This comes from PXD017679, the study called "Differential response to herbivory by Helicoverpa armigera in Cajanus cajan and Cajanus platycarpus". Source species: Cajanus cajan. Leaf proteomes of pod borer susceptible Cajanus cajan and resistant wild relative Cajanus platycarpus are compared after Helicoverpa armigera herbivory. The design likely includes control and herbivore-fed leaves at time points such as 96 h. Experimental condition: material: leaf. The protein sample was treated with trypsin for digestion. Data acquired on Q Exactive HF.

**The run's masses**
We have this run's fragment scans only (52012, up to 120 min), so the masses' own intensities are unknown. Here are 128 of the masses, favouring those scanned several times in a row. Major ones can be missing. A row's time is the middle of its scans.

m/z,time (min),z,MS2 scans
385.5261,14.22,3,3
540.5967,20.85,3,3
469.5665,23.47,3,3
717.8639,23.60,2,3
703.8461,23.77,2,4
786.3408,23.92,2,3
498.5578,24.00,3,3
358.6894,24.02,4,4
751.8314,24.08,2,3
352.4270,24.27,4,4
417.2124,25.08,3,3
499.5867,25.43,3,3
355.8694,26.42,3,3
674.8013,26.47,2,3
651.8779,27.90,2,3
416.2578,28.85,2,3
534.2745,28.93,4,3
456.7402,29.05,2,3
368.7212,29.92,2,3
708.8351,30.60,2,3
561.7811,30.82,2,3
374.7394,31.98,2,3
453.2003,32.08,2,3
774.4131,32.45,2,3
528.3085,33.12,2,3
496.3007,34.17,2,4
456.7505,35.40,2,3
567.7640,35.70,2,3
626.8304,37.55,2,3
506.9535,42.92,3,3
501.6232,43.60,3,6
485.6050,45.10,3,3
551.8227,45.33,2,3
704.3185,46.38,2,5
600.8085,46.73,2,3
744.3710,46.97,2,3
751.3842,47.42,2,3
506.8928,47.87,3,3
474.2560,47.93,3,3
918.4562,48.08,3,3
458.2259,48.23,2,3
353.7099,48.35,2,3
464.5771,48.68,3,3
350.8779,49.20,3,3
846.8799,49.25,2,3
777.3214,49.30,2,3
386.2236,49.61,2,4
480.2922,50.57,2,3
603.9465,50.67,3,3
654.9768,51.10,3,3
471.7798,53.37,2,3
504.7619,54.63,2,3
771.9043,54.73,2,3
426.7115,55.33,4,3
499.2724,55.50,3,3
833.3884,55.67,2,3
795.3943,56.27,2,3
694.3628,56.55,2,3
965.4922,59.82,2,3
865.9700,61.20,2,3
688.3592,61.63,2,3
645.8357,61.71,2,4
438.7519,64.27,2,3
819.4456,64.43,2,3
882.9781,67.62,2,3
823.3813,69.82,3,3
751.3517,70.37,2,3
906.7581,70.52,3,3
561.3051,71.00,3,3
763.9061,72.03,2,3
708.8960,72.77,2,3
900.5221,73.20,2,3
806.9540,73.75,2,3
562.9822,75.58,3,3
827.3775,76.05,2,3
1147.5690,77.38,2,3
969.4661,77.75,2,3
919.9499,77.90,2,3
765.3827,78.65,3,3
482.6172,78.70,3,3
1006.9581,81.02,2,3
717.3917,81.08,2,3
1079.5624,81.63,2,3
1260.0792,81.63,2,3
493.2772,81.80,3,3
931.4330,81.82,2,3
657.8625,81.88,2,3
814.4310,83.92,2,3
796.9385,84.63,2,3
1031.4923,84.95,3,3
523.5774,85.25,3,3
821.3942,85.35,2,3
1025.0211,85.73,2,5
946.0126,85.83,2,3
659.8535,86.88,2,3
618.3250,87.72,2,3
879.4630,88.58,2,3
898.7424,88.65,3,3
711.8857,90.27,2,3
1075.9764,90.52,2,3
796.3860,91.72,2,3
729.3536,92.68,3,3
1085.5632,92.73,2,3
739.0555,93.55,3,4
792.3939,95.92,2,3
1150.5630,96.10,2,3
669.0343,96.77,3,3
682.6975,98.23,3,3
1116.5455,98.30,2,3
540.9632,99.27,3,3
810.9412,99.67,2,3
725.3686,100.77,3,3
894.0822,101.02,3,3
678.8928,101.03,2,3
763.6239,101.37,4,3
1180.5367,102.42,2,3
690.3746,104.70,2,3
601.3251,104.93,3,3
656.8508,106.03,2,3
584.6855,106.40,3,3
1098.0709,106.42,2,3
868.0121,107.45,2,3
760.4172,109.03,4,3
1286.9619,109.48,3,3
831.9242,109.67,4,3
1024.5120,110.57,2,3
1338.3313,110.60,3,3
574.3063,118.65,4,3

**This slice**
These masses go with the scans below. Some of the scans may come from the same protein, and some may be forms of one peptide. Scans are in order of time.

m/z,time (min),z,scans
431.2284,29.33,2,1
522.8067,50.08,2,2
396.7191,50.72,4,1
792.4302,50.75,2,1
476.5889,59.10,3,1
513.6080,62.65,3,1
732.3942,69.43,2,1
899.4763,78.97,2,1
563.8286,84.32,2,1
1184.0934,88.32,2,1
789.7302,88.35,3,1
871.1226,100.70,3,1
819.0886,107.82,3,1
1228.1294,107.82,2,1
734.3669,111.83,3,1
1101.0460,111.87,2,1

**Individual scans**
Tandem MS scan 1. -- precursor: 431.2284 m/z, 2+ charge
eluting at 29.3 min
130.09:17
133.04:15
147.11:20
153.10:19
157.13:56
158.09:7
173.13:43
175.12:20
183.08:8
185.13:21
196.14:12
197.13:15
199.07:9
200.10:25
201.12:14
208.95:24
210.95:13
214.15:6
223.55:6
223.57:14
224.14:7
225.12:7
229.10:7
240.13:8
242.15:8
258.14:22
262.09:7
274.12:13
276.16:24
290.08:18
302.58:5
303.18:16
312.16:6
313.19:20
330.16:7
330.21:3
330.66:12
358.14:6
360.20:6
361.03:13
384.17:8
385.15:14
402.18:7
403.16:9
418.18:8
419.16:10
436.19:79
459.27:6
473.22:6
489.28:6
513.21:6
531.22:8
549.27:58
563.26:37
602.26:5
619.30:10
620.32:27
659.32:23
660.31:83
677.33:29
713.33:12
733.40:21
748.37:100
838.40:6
Peak assignments: y(1)+ at 147.11; y(2)+ at 276.16; y(3)+ at 436.19; y(4)+ at 549.27; y(5)+ at 677.33; y(6)+ at 748.37; b(2)+ at 185.13; b(3)+ at 313.19; y(1)-NH3+ at 130.09; y(2)-H2O+ at 258.14; y(3)-H2O+ at 418.18; y(3)-NH3+ at 419.16; y(5)-H2O+ at 659.32; y(5)-NH3+ at 660.31; y(5)-H2O++ at 330.16; a(2)+ at 157.13; int AQ at 200.10; int QL-CO at 214.15; int QL at 242.15; int C[Carbamidomethyl]E-CO at 262.09; int LC[Carbamidomethyl] at 274.12; int C[Carbamidomethyl]E at 290.08; int LC[Carbamidomethyl]E-H2O at 385.15; int QLC[Carbamidomethyl] at 402.18; int LC[Carbamidomethyl]E at 403.16; int AQLC[Carbamidomethyl] at 473.22; int QLC[Carbamidomethyl]E at 531.22; imm. C(cam) at 133.04
Putative peptide: IAQLC[Carbamidomethyl]EK [very high, 99%]

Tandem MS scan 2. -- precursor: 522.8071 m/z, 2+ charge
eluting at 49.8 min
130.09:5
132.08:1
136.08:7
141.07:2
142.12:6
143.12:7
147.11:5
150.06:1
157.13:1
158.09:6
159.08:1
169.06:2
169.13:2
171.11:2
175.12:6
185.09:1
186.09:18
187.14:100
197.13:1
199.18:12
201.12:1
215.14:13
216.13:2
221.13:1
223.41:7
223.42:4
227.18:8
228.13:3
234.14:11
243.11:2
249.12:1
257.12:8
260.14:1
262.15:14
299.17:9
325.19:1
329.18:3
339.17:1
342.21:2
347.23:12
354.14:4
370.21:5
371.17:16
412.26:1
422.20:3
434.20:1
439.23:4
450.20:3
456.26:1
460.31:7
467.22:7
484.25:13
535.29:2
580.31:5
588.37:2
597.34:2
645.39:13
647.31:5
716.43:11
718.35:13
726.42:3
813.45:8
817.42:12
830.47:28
Peak assignments: y(1)+ at 147.11; y(2)+ at 234.14; y(3)+ at 347.23; y(4)+ at 460.31; y(5)+ at 588.37; y(6)+ at 645.39; y(7)+ at 716.43; y(8)+ at 830.47; b(2)+ at 215.14; b(3)+ at 329.18; y(1)-NH3+ at 130.09; y(2)-H2O+ at 216.13; y(8)-NH3+ at 813.45; b(2)-H2O+ at 197.13; b(5)-H2O+ at 439.23; a(2)+ at 187.14; int NA-CO at 158.09; int NA at 186.09; int II-CO at 199.18; int IS at 201.12; int II at 227.18; int LN at 228.13; int NAG at 243.11; int AGQ at 257.12; int LNA at 299.17; int AGQI at 370.21; int NAGQ at 371.17; int GQII at 412.26
Putative peptide: TLNAGQIISK [very high, 99%]

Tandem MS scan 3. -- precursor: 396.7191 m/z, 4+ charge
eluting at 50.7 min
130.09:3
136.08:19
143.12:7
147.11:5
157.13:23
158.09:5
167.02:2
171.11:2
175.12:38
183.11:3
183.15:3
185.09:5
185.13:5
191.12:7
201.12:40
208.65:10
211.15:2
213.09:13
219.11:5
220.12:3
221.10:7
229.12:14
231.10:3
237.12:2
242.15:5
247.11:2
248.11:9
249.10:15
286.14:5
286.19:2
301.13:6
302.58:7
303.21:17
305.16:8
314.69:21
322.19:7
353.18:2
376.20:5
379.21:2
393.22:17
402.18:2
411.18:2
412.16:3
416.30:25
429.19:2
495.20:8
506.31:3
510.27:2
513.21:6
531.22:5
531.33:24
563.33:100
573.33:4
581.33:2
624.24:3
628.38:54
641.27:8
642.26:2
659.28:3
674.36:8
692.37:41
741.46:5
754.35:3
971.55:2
Peak assignments: y(1)+ at 175.12; y(2)+ at 303.21; y(3)+ at 416.30; y(3)++ at 208.65; y(4)+ at 531.33; y(5)+ at 628.38; y(5)++ at 314.69; y(6)+ at 741.46; y(8)+ at 971.55; b(2)+ at 185.13; y(1)-NH3+ at 158.09; y(2)-NH3+ at 286.19; a(2)+ at 157.13; int LQH at 379.21; int HYT at 402.18; int QHY at 429.19; int HYTE at 531.22; imm. Y at 136.08
Putative peptide: ALQHYTELPDIKR [very high, 99%]

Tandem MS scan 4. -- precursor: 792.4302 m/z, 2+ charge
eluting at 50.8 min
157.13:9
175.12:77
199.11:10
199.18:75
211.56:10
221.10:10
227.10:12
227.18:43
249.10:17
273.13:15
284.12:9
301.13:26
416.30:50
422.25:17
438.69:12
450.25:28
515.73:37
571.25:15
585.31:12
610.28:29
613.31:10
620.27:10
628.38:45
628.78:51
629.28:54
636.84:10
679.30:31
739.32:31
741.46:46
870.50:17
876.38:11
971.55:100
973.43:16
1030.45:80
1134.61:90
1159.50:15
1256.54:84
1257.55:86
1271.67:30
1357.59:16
Same neutral mass as scan 3, at another charge and at about the same time. Recurring here: that scan's y(1)+, y(3)+, y(5)+, y(6)+ and y(8)+.
Peak assignments: y(1)+ at 175.12; y(3)+ at 416.30; y(5)+ at 628.38; y(6)+ at 741.46; y(7)+ at 870.50; y(8)+ at 971.55; y(9)+ at 1134.61; y(10)+ at 1271.67; b(4)+ at 450.25; b(5)+ at 613.31; a(2)+ at 157.13; a(4)+ at 422.25; a(5)+ at 585.31
Putative peptide: ALQHYTELPDIKR [very high, 99%]

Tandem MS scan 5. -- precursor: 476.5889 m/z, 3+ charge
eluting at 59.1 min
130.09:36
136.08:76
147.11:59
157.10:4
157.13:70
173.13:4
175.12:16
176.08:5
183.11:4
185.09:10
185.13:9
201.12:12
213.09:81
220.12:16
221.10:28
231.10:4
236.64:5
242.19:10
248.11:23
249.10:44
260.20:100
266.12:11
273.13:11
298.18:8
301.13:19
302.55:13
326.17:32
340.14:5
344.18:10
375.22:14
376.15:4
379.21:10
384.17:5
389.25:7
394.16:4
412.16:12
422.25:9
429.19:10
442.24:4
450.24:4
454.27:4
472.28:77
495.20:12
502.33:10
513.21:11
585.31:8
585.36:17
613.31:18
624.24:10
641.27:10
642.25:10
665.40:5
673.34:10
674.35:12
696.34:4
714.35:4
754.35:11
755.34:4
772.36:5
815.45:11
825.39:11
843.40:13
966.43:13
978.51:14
Relative to scan 4, this peptide measures about 156.10 Da lighter. The peaks in common include scan 4's b(4)+ and b(5)+. Shifted by that mass: that scan's y(3)+ to 260.20 (y(2)+ here), y(5)+ to 472.28 (y(4)+ here), y(6)+ to 585.36 (y(5)+ here), y(8)+ to 815.45 (y(7)+ here), y(9)+ to 978.51 (y(8)+ here).
Peak assignments: y(1)+ at 147.11; y(2)+ at 260.20; y(3)+ at 375.22; y(4)+ at 472.28; y(4)++ at 236.64; y(5)+ at 585.36; y(7)+ at 815.45; y(8)+ at 978.51; b(2)+ at 185.13; b(4)+ at 450.24; b(5)+ at 613.31; b(6)+ at 714.35; b(7)+ at 843.40; y(1)-NH3+ at 130.09; y(2)-H2O+ at 242.19; y(4)-H2O+ at 454.27; b(6)-H2O+ at 696.34; b(7)-H2O+ at 825.39; a(2)+ at 157.13; a(4)+ at 422.25; a(5)+ at 585.31; int PD-CO at 185.09; int PD at 213.09; int TE at 231.10; int QH at 266.12; int HY-CO at 273.13; int HY at 301.13; int LPD at 326.17; int TEL at 344.18; int YTE-H2O at 376.15; int LQH at 379.21; int YTE at 394.16; int QHY at 429.19; imm. Y at 136.08
Putative peptide: ALQHYTELPDIK [very high, 99%]

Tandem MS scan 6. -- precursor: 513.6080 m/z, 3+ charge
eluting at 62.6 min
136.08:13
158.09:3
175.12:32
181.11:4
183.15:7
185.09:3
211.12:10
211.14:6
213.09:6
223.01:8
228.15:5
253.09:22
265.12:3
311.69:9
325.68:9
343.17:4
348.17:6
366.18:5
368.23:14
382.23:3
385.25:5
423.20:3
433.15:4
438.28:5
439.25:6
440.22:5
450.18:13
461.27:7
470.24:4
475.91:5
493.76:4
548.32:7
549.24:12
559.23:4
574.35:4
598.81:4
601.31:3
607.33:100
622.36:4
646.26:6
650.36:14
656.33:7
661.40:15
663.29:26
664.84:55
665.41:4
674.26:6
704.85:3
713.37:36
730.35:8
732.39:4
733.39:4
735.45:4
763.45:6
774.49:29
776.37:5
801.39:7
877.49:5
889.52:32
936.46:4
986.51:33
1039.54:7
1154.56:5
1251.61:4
Peak assignments: y(1)+ at 175.12; y(3)+ at 450.18; y(4)+ at 549.24; y(5)+ at 663.29; y(6)+ at 776.37; y(8)+ at 986.51; y(8)++ at 493.76; y(10)++ at 607.33; y(11)++ at 664.84; y(12)++ at 713.37; y(12)+++ at 475.91; b(2)+ at 211.14; b(6)+ at 650.36; b(6)++ at 325.68; b(7)+ at 763.45; b(7)++ at 382.23; y(1)-NH3+ at 158.09; y(3)-NH3+ at 433.15; y(5)-NH3+ at 646.26; y(10)-NH3++ at 598.81; y(11)-NH3++ at 656.33; y(12)-NH3++ at 704.85; a(2)+ at 183.15; a(6)+ at 622.36; a(7)+ at 735.45; int PD-CO at 185.09; int PD at 213.09; int AR at 228.15; int DAR at 343.17; int ARPL at 438.28; int PDAR at 440.22
Putative peptide: LPDARPLINVC[Carbamidomethyl]DR [very high, 99%]
Likely interfering peptide: HDILYPIR/2 at m/z 513.79, with b(2)+ at 253.09; b(3)+ at 366.18; y(3)+ at 385.25; y(4)+ at 548.32; y(5)+ at 661.40; y(6)+ at 774.49; y(7)+ at 889.52

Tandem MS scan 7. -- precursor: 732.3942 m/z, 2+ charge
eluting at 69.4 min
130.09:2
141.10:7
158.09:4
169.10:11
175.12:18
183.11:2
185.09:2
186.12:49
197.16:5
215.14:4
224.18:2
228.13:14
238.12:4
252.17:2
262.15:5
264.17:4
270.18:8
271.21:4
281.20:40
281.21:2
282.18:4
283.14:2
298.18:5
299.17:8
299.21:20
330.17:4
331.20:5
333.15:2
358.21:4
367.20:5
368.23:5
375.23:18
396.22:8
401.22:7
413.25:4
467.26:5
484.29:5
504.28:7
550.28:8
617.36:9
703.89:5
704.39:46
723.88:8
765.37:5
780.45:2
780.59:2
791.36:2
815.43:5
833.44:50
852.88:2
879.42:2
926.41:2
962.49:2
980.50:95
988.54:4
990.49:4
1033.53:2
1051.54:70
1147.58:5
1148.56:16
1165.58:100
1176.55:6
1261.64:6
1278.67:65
Peak assignments: y(1)+ at 175.12; y(2)+ at 262.15; y(3)+ at 375.23; y(4)+ at 504.28; y(5)+ at 617.36; y(6)+ at 704.39; y(7)+ at 833.44; y(8)+ at 980.50; y(9)+ at 1051.54; y(10)+ at 1165.58; y(11)+ at 1278.67; y(12)++ at 703.89; b(2)+ at 186.12; b(3)+ at 299.21; b(4)+ at 413.25; b(5)+ at 484.29; y(1)-NH3+ at 158.09; y(3)-NH3+ at 358.21; y(7)-H2O+ at 815.43; y(8)-H2O+ at 962.49; y(9)-H2O+ at 1033.53; y(10)-H2O+ at 1147.58; y(10)-NH3+ at 1148.56; y(11)-NH3+ at 1261.64; b(2)-NH3+ at 169.10; b(3)-H2O+ at 281.20; b(3)-NH3+ at 282.18; b(4)-NH3+ at 396.22; b(5)-NH3+ at 467.26; a(3)+ at 271.21; precursor-NH3++ at 723.88; int LN at 228.13; int LNA at 299.17; int ESL at 330.17; int NAF at 333.15
Putative peptide: GKLNAFESLELSR [very high, 99%]

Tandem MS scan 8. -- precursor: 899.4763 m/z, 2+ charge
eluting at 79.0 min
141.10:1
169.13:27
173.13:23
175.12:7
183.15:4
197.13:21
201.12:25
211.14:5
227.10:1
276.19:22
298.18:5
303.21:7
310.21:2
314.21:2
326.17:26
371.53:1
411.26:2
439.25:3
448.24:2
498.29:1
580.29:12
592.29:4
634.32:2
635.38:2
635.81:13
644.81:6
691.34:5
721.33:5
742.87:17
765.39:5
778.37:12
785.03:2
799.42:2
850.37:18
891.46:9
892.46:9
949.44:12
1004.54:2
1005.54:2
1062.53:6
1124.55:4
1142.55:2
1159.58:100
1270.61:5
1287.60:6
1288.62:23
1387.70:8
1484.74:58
Peak assignments: y(1)+ at 175.12; y(2)+ at 303.21; y(4)+ at 592.29; y(5)+ at 721.33; y(6)+ at 850.37; y(7)+ at 949.44; y(8)+ at 1062.53; y(9)+ at 1159.58; y(9)++ at 580.29; y(10)+ at 1288.62; y(10)++ at 644.81; y(11)+ at 1387.70; y(12)+ at 1484.74; y(12)++ at 742.87; y(13)++ at 799.42; b(2)+ at 201.12; b(3)+ at 314.21; b(4)+ at 411.26; y(9)-NH3+ at 1142.55; y(10)-H2O+ at 1270.61; y(10)-H2O++ at 635.81; a(2)+ at 173.13; int PV-CO at 169.13; int LP-CO at 183.15; int PV at 197.13; int LP at 211.14; int EP at 227.10; int LPV at 310.21; int PVE at 326.17; int LPVE at 439.25; int PVEPLV at 635.38
Putative peptide: SLLPVEPLVEEC[Carbamidomethyl]EKR [very high, 99%]

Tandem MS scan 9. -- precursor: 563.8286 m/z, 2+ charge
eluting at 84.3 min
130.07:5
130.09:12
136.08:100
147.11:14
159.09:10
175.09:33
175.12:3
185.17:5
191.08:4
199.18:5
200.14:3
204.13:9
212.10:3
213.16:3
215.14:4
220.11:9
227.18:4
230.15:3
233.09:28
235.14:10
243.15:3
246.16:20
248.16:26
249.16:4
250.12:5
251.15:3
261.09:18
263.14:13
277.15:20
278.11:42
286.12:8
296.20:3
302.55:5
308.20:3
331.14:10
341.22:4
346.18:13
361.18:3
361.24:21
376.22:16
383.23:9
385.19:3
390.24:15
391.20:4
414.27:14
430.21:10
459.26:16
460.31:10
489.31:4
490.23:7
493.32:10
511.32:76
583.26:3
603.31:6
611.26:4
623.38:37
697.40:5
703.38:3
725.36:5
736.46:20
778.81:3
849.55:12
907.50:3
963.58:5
Peak assignments: y(1)+ at 147.11; y(2)+ at 248.16; y(3)+ at 361.24; y(4)+ at 460.31; y(5)+ at 623.38; y(6)+ at 736.46; y(7)+ at 849.55; y(8)+ at 963.58; b(2)+ at 278.11; b(3)+ at 391.20; y(1)-NH3+ at 130.09; y(2)-H2O+ at 230.15; b(2)-NH3+ at 261.09; a(2)+ at 250.12; int VI-CO at 185.17; int LI-CO at 199.18; int VI at 213.16; int IT at 215.14; int LI at 227.18; int YV-CO at 235.14; int IY-CO at 249.16; int YV at 263.14; int IY at 277.15; int NLI at 341.22; int IYV at 376.22; int LIY at 390.24; int LIYV at 489.31; imm. Y at 136.08
Putative peptide: YNLIYVITK [very high, 99%]

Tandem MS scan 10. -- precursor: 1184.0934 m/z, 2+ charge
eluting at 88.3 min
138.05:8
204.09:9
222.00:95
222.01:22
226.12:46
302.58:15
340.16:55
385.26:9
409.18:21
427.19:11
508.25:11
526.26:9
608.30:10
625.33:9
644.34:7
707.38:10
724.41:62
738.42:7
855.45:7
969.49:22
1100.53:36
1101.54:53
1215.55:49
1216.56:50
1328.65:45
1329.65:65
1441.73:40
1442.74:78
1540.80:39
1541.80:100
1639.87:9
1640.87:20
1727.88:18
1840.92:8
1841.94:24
Peak assignments: y(3)+ at 385.26; y(6)+ at 724.41; y(7)+ at 855.45; y(8)+ at 969.49; y(9)+ at 1100.53; y(10)+ at 1215.55; y(11)+ at 1328.65; y(12)+ at 1441.73; y(13)+ at 1540.80; y(14)+ at 1639.87; y(16)+ at 1840.92; y(6)-NH3+ at 707.38; int PQN at 340.16; int PQNS at 427.19; int PQNSV at 526.26; int PQNSVV at 625.33; y(10)+ iso1 at 1216.56; y(11)+ iso1 at 1329.65
Putative peptide: ETAPQNSVVIIDMNMPNQPLR [very high, 99%]

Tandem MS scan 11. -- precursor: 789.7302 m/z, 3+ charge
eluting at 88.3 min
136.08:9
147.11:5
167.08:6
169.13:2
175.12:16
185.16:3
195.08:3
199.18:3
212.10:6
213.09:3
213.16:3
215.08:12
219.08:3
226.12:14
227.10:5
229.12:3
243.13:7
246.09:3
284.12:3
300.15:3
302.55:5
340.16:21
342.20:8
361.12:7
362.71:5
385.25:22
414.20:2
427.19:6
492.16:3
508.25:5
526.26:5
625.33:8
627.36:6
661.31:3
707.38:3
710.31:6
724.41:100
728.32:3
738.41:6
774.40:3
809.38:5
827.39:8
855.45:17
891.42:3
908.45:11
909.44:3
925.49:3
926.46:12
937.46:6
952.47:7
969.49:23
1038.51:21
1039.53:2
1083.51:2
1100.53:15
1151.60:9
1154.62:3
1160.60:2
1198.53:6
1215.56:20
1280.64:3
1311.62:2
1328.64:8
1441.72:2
The same neutral mass as scan 10, at another charge and at about the same time. Recurring here: scan 10's y(3)+, y(6)+, y(7)+, y(8)+, y(9)+, y(10)+, y(11)+ and y(12)+.
Peak assignments: y(1)+ at 175.12; y(3)+ at 385.25; y(5)+ at 627.36; y(6)+ at 724.41; y(6)++ at 362.71; y(7)+ at 855.45; y(8)+ at 969.49; y(9)+ at 1100.53; y(10)+ at 1215.56; y(11)+ at 1328.64; y(12)+ at 1441.72; b(7)+ at 728.32; b(8)+ at 827.39; b(9)+ at 926.46; b(10)+ at 1039.53; y(6)-NH3+ at 707.38; y(8)-NH3+ at 952.47; y(9)-NH3+ at 1083.51; y(10)-NH3+ at 1198.53; y(11)-NH3+ at 1311.62; b(2)-H2O+ at 213.09; b(3)-H2O+ at 284.12; b(7)-H2O+ at 710.31; b(8)-H2O+ at 809.38; b(9)-H2O+ at 908.45; b(9)-NH3+ at 909.44; int VI-CO at 185.16; int PN at 212.10; int VI at 213.16; int PQ at 226.12; int ID at 229.12; int MN at 246.09; int PQN at 340.16; int IID at 342.20; int DMN at 361.12; int PQNS at 427.19; int DMNM at 492.16; int PQNSV at 526.26; int PQNSVV at 625.33
Putative peptide: ETAPQNSVVIIDMNMPNQPLR [very high, 99%]
Likely interfering peptide: GELEITYLDEELR/2 at m/z 790.40, with b(3)+ at 300.15; y(5)+ at 661.31; y(6)+ at 774.40; y(7)+ at 937.46; y(8)+ at 1038.51; y(9)+ at 1151.60; y(10)+ at 1280.64

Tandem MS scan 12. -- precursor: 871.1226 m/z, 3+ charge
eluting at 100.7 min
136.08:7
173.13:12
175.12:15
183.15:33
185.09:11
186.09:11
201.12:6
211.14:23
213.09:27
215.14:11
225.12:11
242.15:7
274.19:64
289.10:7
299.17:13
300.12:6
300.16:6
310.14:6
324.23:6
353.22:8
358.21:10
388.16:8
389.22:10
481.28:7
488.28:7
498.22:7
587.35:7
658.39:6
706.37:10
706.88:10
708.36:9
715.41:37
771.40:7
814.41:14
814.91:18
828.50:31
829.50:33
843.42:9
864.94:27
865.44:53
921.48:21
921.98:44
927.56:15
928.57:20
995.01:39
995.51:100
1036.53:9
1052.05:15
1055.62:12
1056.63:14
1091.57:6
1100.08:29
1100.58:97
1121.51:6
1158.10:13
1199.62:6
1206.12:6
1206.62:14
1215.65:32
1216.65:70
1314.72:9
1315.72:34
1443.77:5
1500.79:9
Peak assignments: y(1)+ at 175.12; y(13)++ at 706.37; y(15)++ at 814.41; y(16)++ at 864.94; y(17)++ at 921.48; y(18)++ at 995.01; y(20)++ at 1100.08; y(22)++ at 1206.12; b(2)+ at 201.12; y(9)-NH3+ at 1036.53; y(20)-NH3++ at 1091.57; a(2)+ at 173.13; precursor-NH3+++ at 865.44; int AIN at 299.17; int SPD at 300.12; int PDP at 310.14; int PIF at 358.21; imm. Y at 136.08; y(13)++ iso1 at 706.88; y(15)++ iso1 at 814.91; y(17)++ iso1 at 921.98; y(22)++ iso1 at 1206.62
Putative peptide: ISPDPIFLTSEATSVGGFYAINRR [high, 90%]

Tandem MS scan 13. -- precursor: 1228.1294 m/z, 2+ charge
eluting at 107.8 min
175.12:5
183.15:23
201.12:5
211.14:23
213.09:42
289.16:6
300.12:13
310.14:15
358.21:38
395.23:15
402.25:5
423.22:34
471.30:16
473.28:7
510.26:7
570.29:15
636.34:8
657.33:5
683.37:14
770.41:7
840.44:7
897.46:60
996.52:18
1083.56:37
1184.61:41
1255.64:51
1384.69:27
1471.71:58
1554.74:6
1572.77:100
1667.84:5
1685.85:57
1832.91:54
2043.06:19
Peak assignments: y(1)+ at 175.12; y(2)+ at 289.16; y(3)+ at 402.25; y(4)+ at 473.28; y(5)+ at 636.34; y(7)+ at 840.44; y(8)+ at 897.46; y(9)+ at 996.52; y(10)+ at 1083.56; y(11)+ at 1184.61; y(12)+ at 1255.64; y(13)+ at 1384.69; y(14)+ at 1471.71; y(15)+ at 1572.77; y(16)+ at 1685.85; y(17)+ at 1832.91; y(19)+ at 2043.06; b(2)+ at 201.12; b(5)+ at 510.26; b(7)+ at 770.41; y(16)-H2O+ at 1667.84; int PI-CO at 183.15; int PI at 211.14; int PD at 213.09; int SPD at 300.12; int PDP at 310.14; int PIF at 358.21; int PDPI at 423.22; int PIFL at 471.30; int PDPIF at 570.29; int PDPIFL at 683.37
Putative peptide: ISPDPIFLTSEATSVGGFYAINR [very high, 99%]

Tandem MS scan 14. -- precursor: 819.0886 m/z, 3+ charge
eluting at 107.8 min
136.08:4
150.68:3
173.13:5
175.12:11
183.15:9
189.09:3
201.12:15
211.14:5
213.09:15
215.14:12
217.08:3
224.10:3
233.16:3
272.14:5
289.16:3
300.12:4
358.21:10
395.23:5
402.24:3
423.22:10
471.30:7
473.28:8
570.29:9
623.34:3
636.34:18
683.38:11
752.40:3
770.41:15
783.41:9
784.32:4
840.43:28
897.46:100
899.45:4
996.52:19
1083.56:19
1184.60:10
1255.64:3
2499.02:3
The same neutral mass as scan 13, in a different charge state and at about the same time. Recurring here: scan 13's y(4)+, y(5)+, y(7)+, y(8)+, y(9)+, y(10)+, y(11)+ and y(12)+.
Peak assignments: y(1)+ at 175.12; y(2)+ at 289.16; y(3)+ at 402.24; y(4)+ at 473.28; y(5)+ at 636.34; y(6)+ at 783.41; y(7)+ at 840.43; y(8)+ at 897.46; y(9)+ at 996.52; y(10)+ at 1083.56; y(11)+ at 1184.60; y(12)+ at 1255.64; b(2)+ at 201.12; b(6)+ at 623.34; b(7)+ at 770.41; y(2)-NH3+ at 272.14; b(7)-H2O+ at 752.40; a(2)+ at 173.13; int PI-CO at 183.15; int TS at 189.09; int PI at 211.14; int PD at 213.09; int LT at 215.14; int SE at 217.08; int SPD at 300.12; int PIF at 358.21; int PDPI at 423.22; int PIFL at 471.30; int PDPIF at 570.29; int PDPIFL at 683.38; imm. Y at 136.08
Putative peptide: ISPDPIFLTSEATSVGGFYAINR [very high, 99%]

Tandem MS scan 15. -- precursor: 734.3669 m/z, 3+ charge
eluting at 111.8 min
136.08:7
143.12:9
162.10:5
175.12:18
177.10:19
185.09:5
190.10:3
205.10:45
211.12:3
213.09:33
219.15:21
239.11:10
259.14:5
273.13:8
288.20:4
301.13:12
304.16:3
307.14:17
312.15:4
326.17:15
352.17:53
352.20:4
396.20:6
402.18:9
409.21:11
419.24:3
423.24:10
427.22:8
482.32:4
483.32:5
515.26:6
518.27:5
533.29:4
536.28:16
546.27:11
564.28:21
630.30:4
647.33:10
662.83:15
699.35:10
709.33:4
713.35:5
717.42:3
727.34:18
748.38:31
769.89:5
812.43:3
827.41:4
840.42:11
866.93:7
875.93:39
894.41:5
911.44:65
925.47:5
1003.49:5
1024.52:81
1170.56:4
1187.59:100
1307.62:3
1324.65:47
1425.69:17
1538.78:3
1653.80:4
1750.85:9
Peak assignments: y(1)+ at 175.12; y(2)+ at 288.20; y(3)+ at 419.24; y(4)+ at 533.29; y(5)+ at 647.33; y(6)+ at 748.38; y(7)+ at 911.44; y(8)+ at 1024.52; y(9)+ at 1187.59; y(10)+ at 1324.65; y(10)++ at 662.83; y(11)+ at 1425.69; y(11)++ at 713.35; y(12)+ at 1538.78; y(12)++ at 769.89; y(13)+ at 1653.80; y(13)++ at 827.41; y(14)+ at 1750.85; y(14)++ at 875.93; y(15)++ at 925.47; b(2)+ at 205.10; b(3)+ at 352.17; y(5)-NH3+ at 630.30; y(7)-NH3+ at 894.41; y(9)-NH3+ at 1170.56; y(10)-NH3+ at 1307.62; y(14)-H2O++ at 866.93; a(2)+ at 177.10; int PD-CO at 185.09; int TH-CO at 211.12; int PD at 213.09; int TH at 239.11; int HY-CO at 273.13; int HY at 301.13; int GFV at 304.16; int VPD at 312.15; int PDL at 326.17; int LTH at 352.20; int THY at 402.18; int PDLT at 427.22; int LTHY at 515.26; int PDLTH at 564.28; int PDLTHY at 727.34; imm. Y at 136.08
Putative peptide: FGFVPDLTHYLYTNNMLR [very high, 99%]

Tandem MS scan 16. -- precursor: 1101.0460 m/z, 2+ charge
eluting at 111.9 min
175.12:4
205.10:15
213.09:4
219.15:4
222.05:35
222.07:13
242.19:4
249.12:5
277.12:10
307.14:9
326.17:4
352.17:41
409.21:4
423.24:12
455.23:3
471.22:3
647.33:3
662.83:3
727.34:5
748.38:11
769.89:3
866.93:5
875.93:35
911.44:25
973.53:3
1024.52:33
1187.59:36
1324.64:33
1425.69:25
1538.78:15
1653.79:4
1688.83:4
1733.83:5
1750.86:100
The same neutral mass as scan 15, in a different charge state and at about the same time. Shared peaks include that scan's y(10)+, y(10)++, y(11)+, y(12)+, y(12)++, y(13)+, y(14)+ and y(14)++.
Peak assignments: y(1)+ at 175.12; y(5)+ at 647.33; y(6)+ at 748.38; y(7)+ at 911.44; y(8)+ at 1024.52; y(9)+ at 1187.59; y(10)+ at 1324.64; y(10)++ at 662.83; y(11)+ at 1425.69; y(12)+ at 1538.78; y(12)++ at 769.89; y(13)+ at 1653.79; y(14)+ at 1750.86; y(14)++ at 875.93; b(2)+ at 205.10; b(3)+ at 352.17; y(14)-NH3+ at 1733.83; y(14)-H2O++ at 866.93; int PD at 213.09; int PDL at 326.17; int PDLTHY at 727.34
Putative peptide: FGFVPDLTHYLYTNNMLR [very high, 99%]

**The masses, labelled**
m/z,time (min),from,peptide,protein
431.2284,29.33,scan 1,IAQLC[Carbamidomethyl]EK,Clathrin heavy chain (A0A151U1D4)
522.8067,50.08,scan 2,TLNAGQIISK,Clathrin heavy chain (A0A151U1D4)
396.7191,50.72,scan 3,ALQHYTELPDIKR,Clathrin heavy chain (A0A151U1D4)
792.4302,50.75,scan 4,ALQHYTELPDIKR,Clathrin heavy chain (A0A151U1D4)
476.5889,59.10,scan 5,ALQHYTELPDIK,Clathrin heavy chain (A0A151U1D4)
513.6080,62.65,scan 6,LPDARPLINVC[Carbamidomethyl]DR,Clathrin heavy chain (A0A151U1D4)
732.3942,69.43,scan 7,GKLNAFESLELSR,Clathrin heavy chain (A0A151U1D4)
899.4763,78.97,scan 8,SLLPVEPLVEEC[Carbamidomethyl]EKR,Clathrin heavy chain (A0A151U1D4)
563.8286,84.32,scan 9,YNLIYVITK,Clathrin heavy chain (A0A151U1D4)
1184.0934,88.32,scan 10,ETAPQNSVVIIDMNMPNQPLR,Clathrin heavy chain (A0A151U1D4)
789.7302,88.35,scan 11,ETAPQNSVVIIDMNMPNQPLR,Clathrin heavy chain (A0A151U1D4)
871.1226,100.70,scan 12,ISPDPIFLTSEATSVGGFYAINRR,Clathrin heavy chain (A0A151U1D4)
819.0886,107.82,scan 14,ISPDPIFLTSEATSVGGFYAINR,Clathrin heavy chain (A0A151U1D4)
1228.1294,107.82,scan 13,ISPDPIFLTSEATSVGGFYAINR,Clathrin heavy chain (A0A151U1D4)
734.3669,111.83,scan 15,FGFVPDLTHYLYTNNMLR,Clathrin heavy chain (A0A151U1D4)
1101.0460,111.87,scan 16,FGFVPDLTHYLYTNNMLR,Clathrin heavy chain (A0A151U1D4)

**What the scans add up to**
- Scans 1, 2, 3, 4, 5, 6, 7, 8, 9, 10, 11, 12, 13, 14, 15 and 16: 12 peptides of Clathrin heavy chain (KK1_005682, A0A151U1D4). These scans cover residues 43-63, 232-241, 283-291, 311-334, 438-450, 627-633, 640-652, 782-812 and 852-866 of its 1707 residues.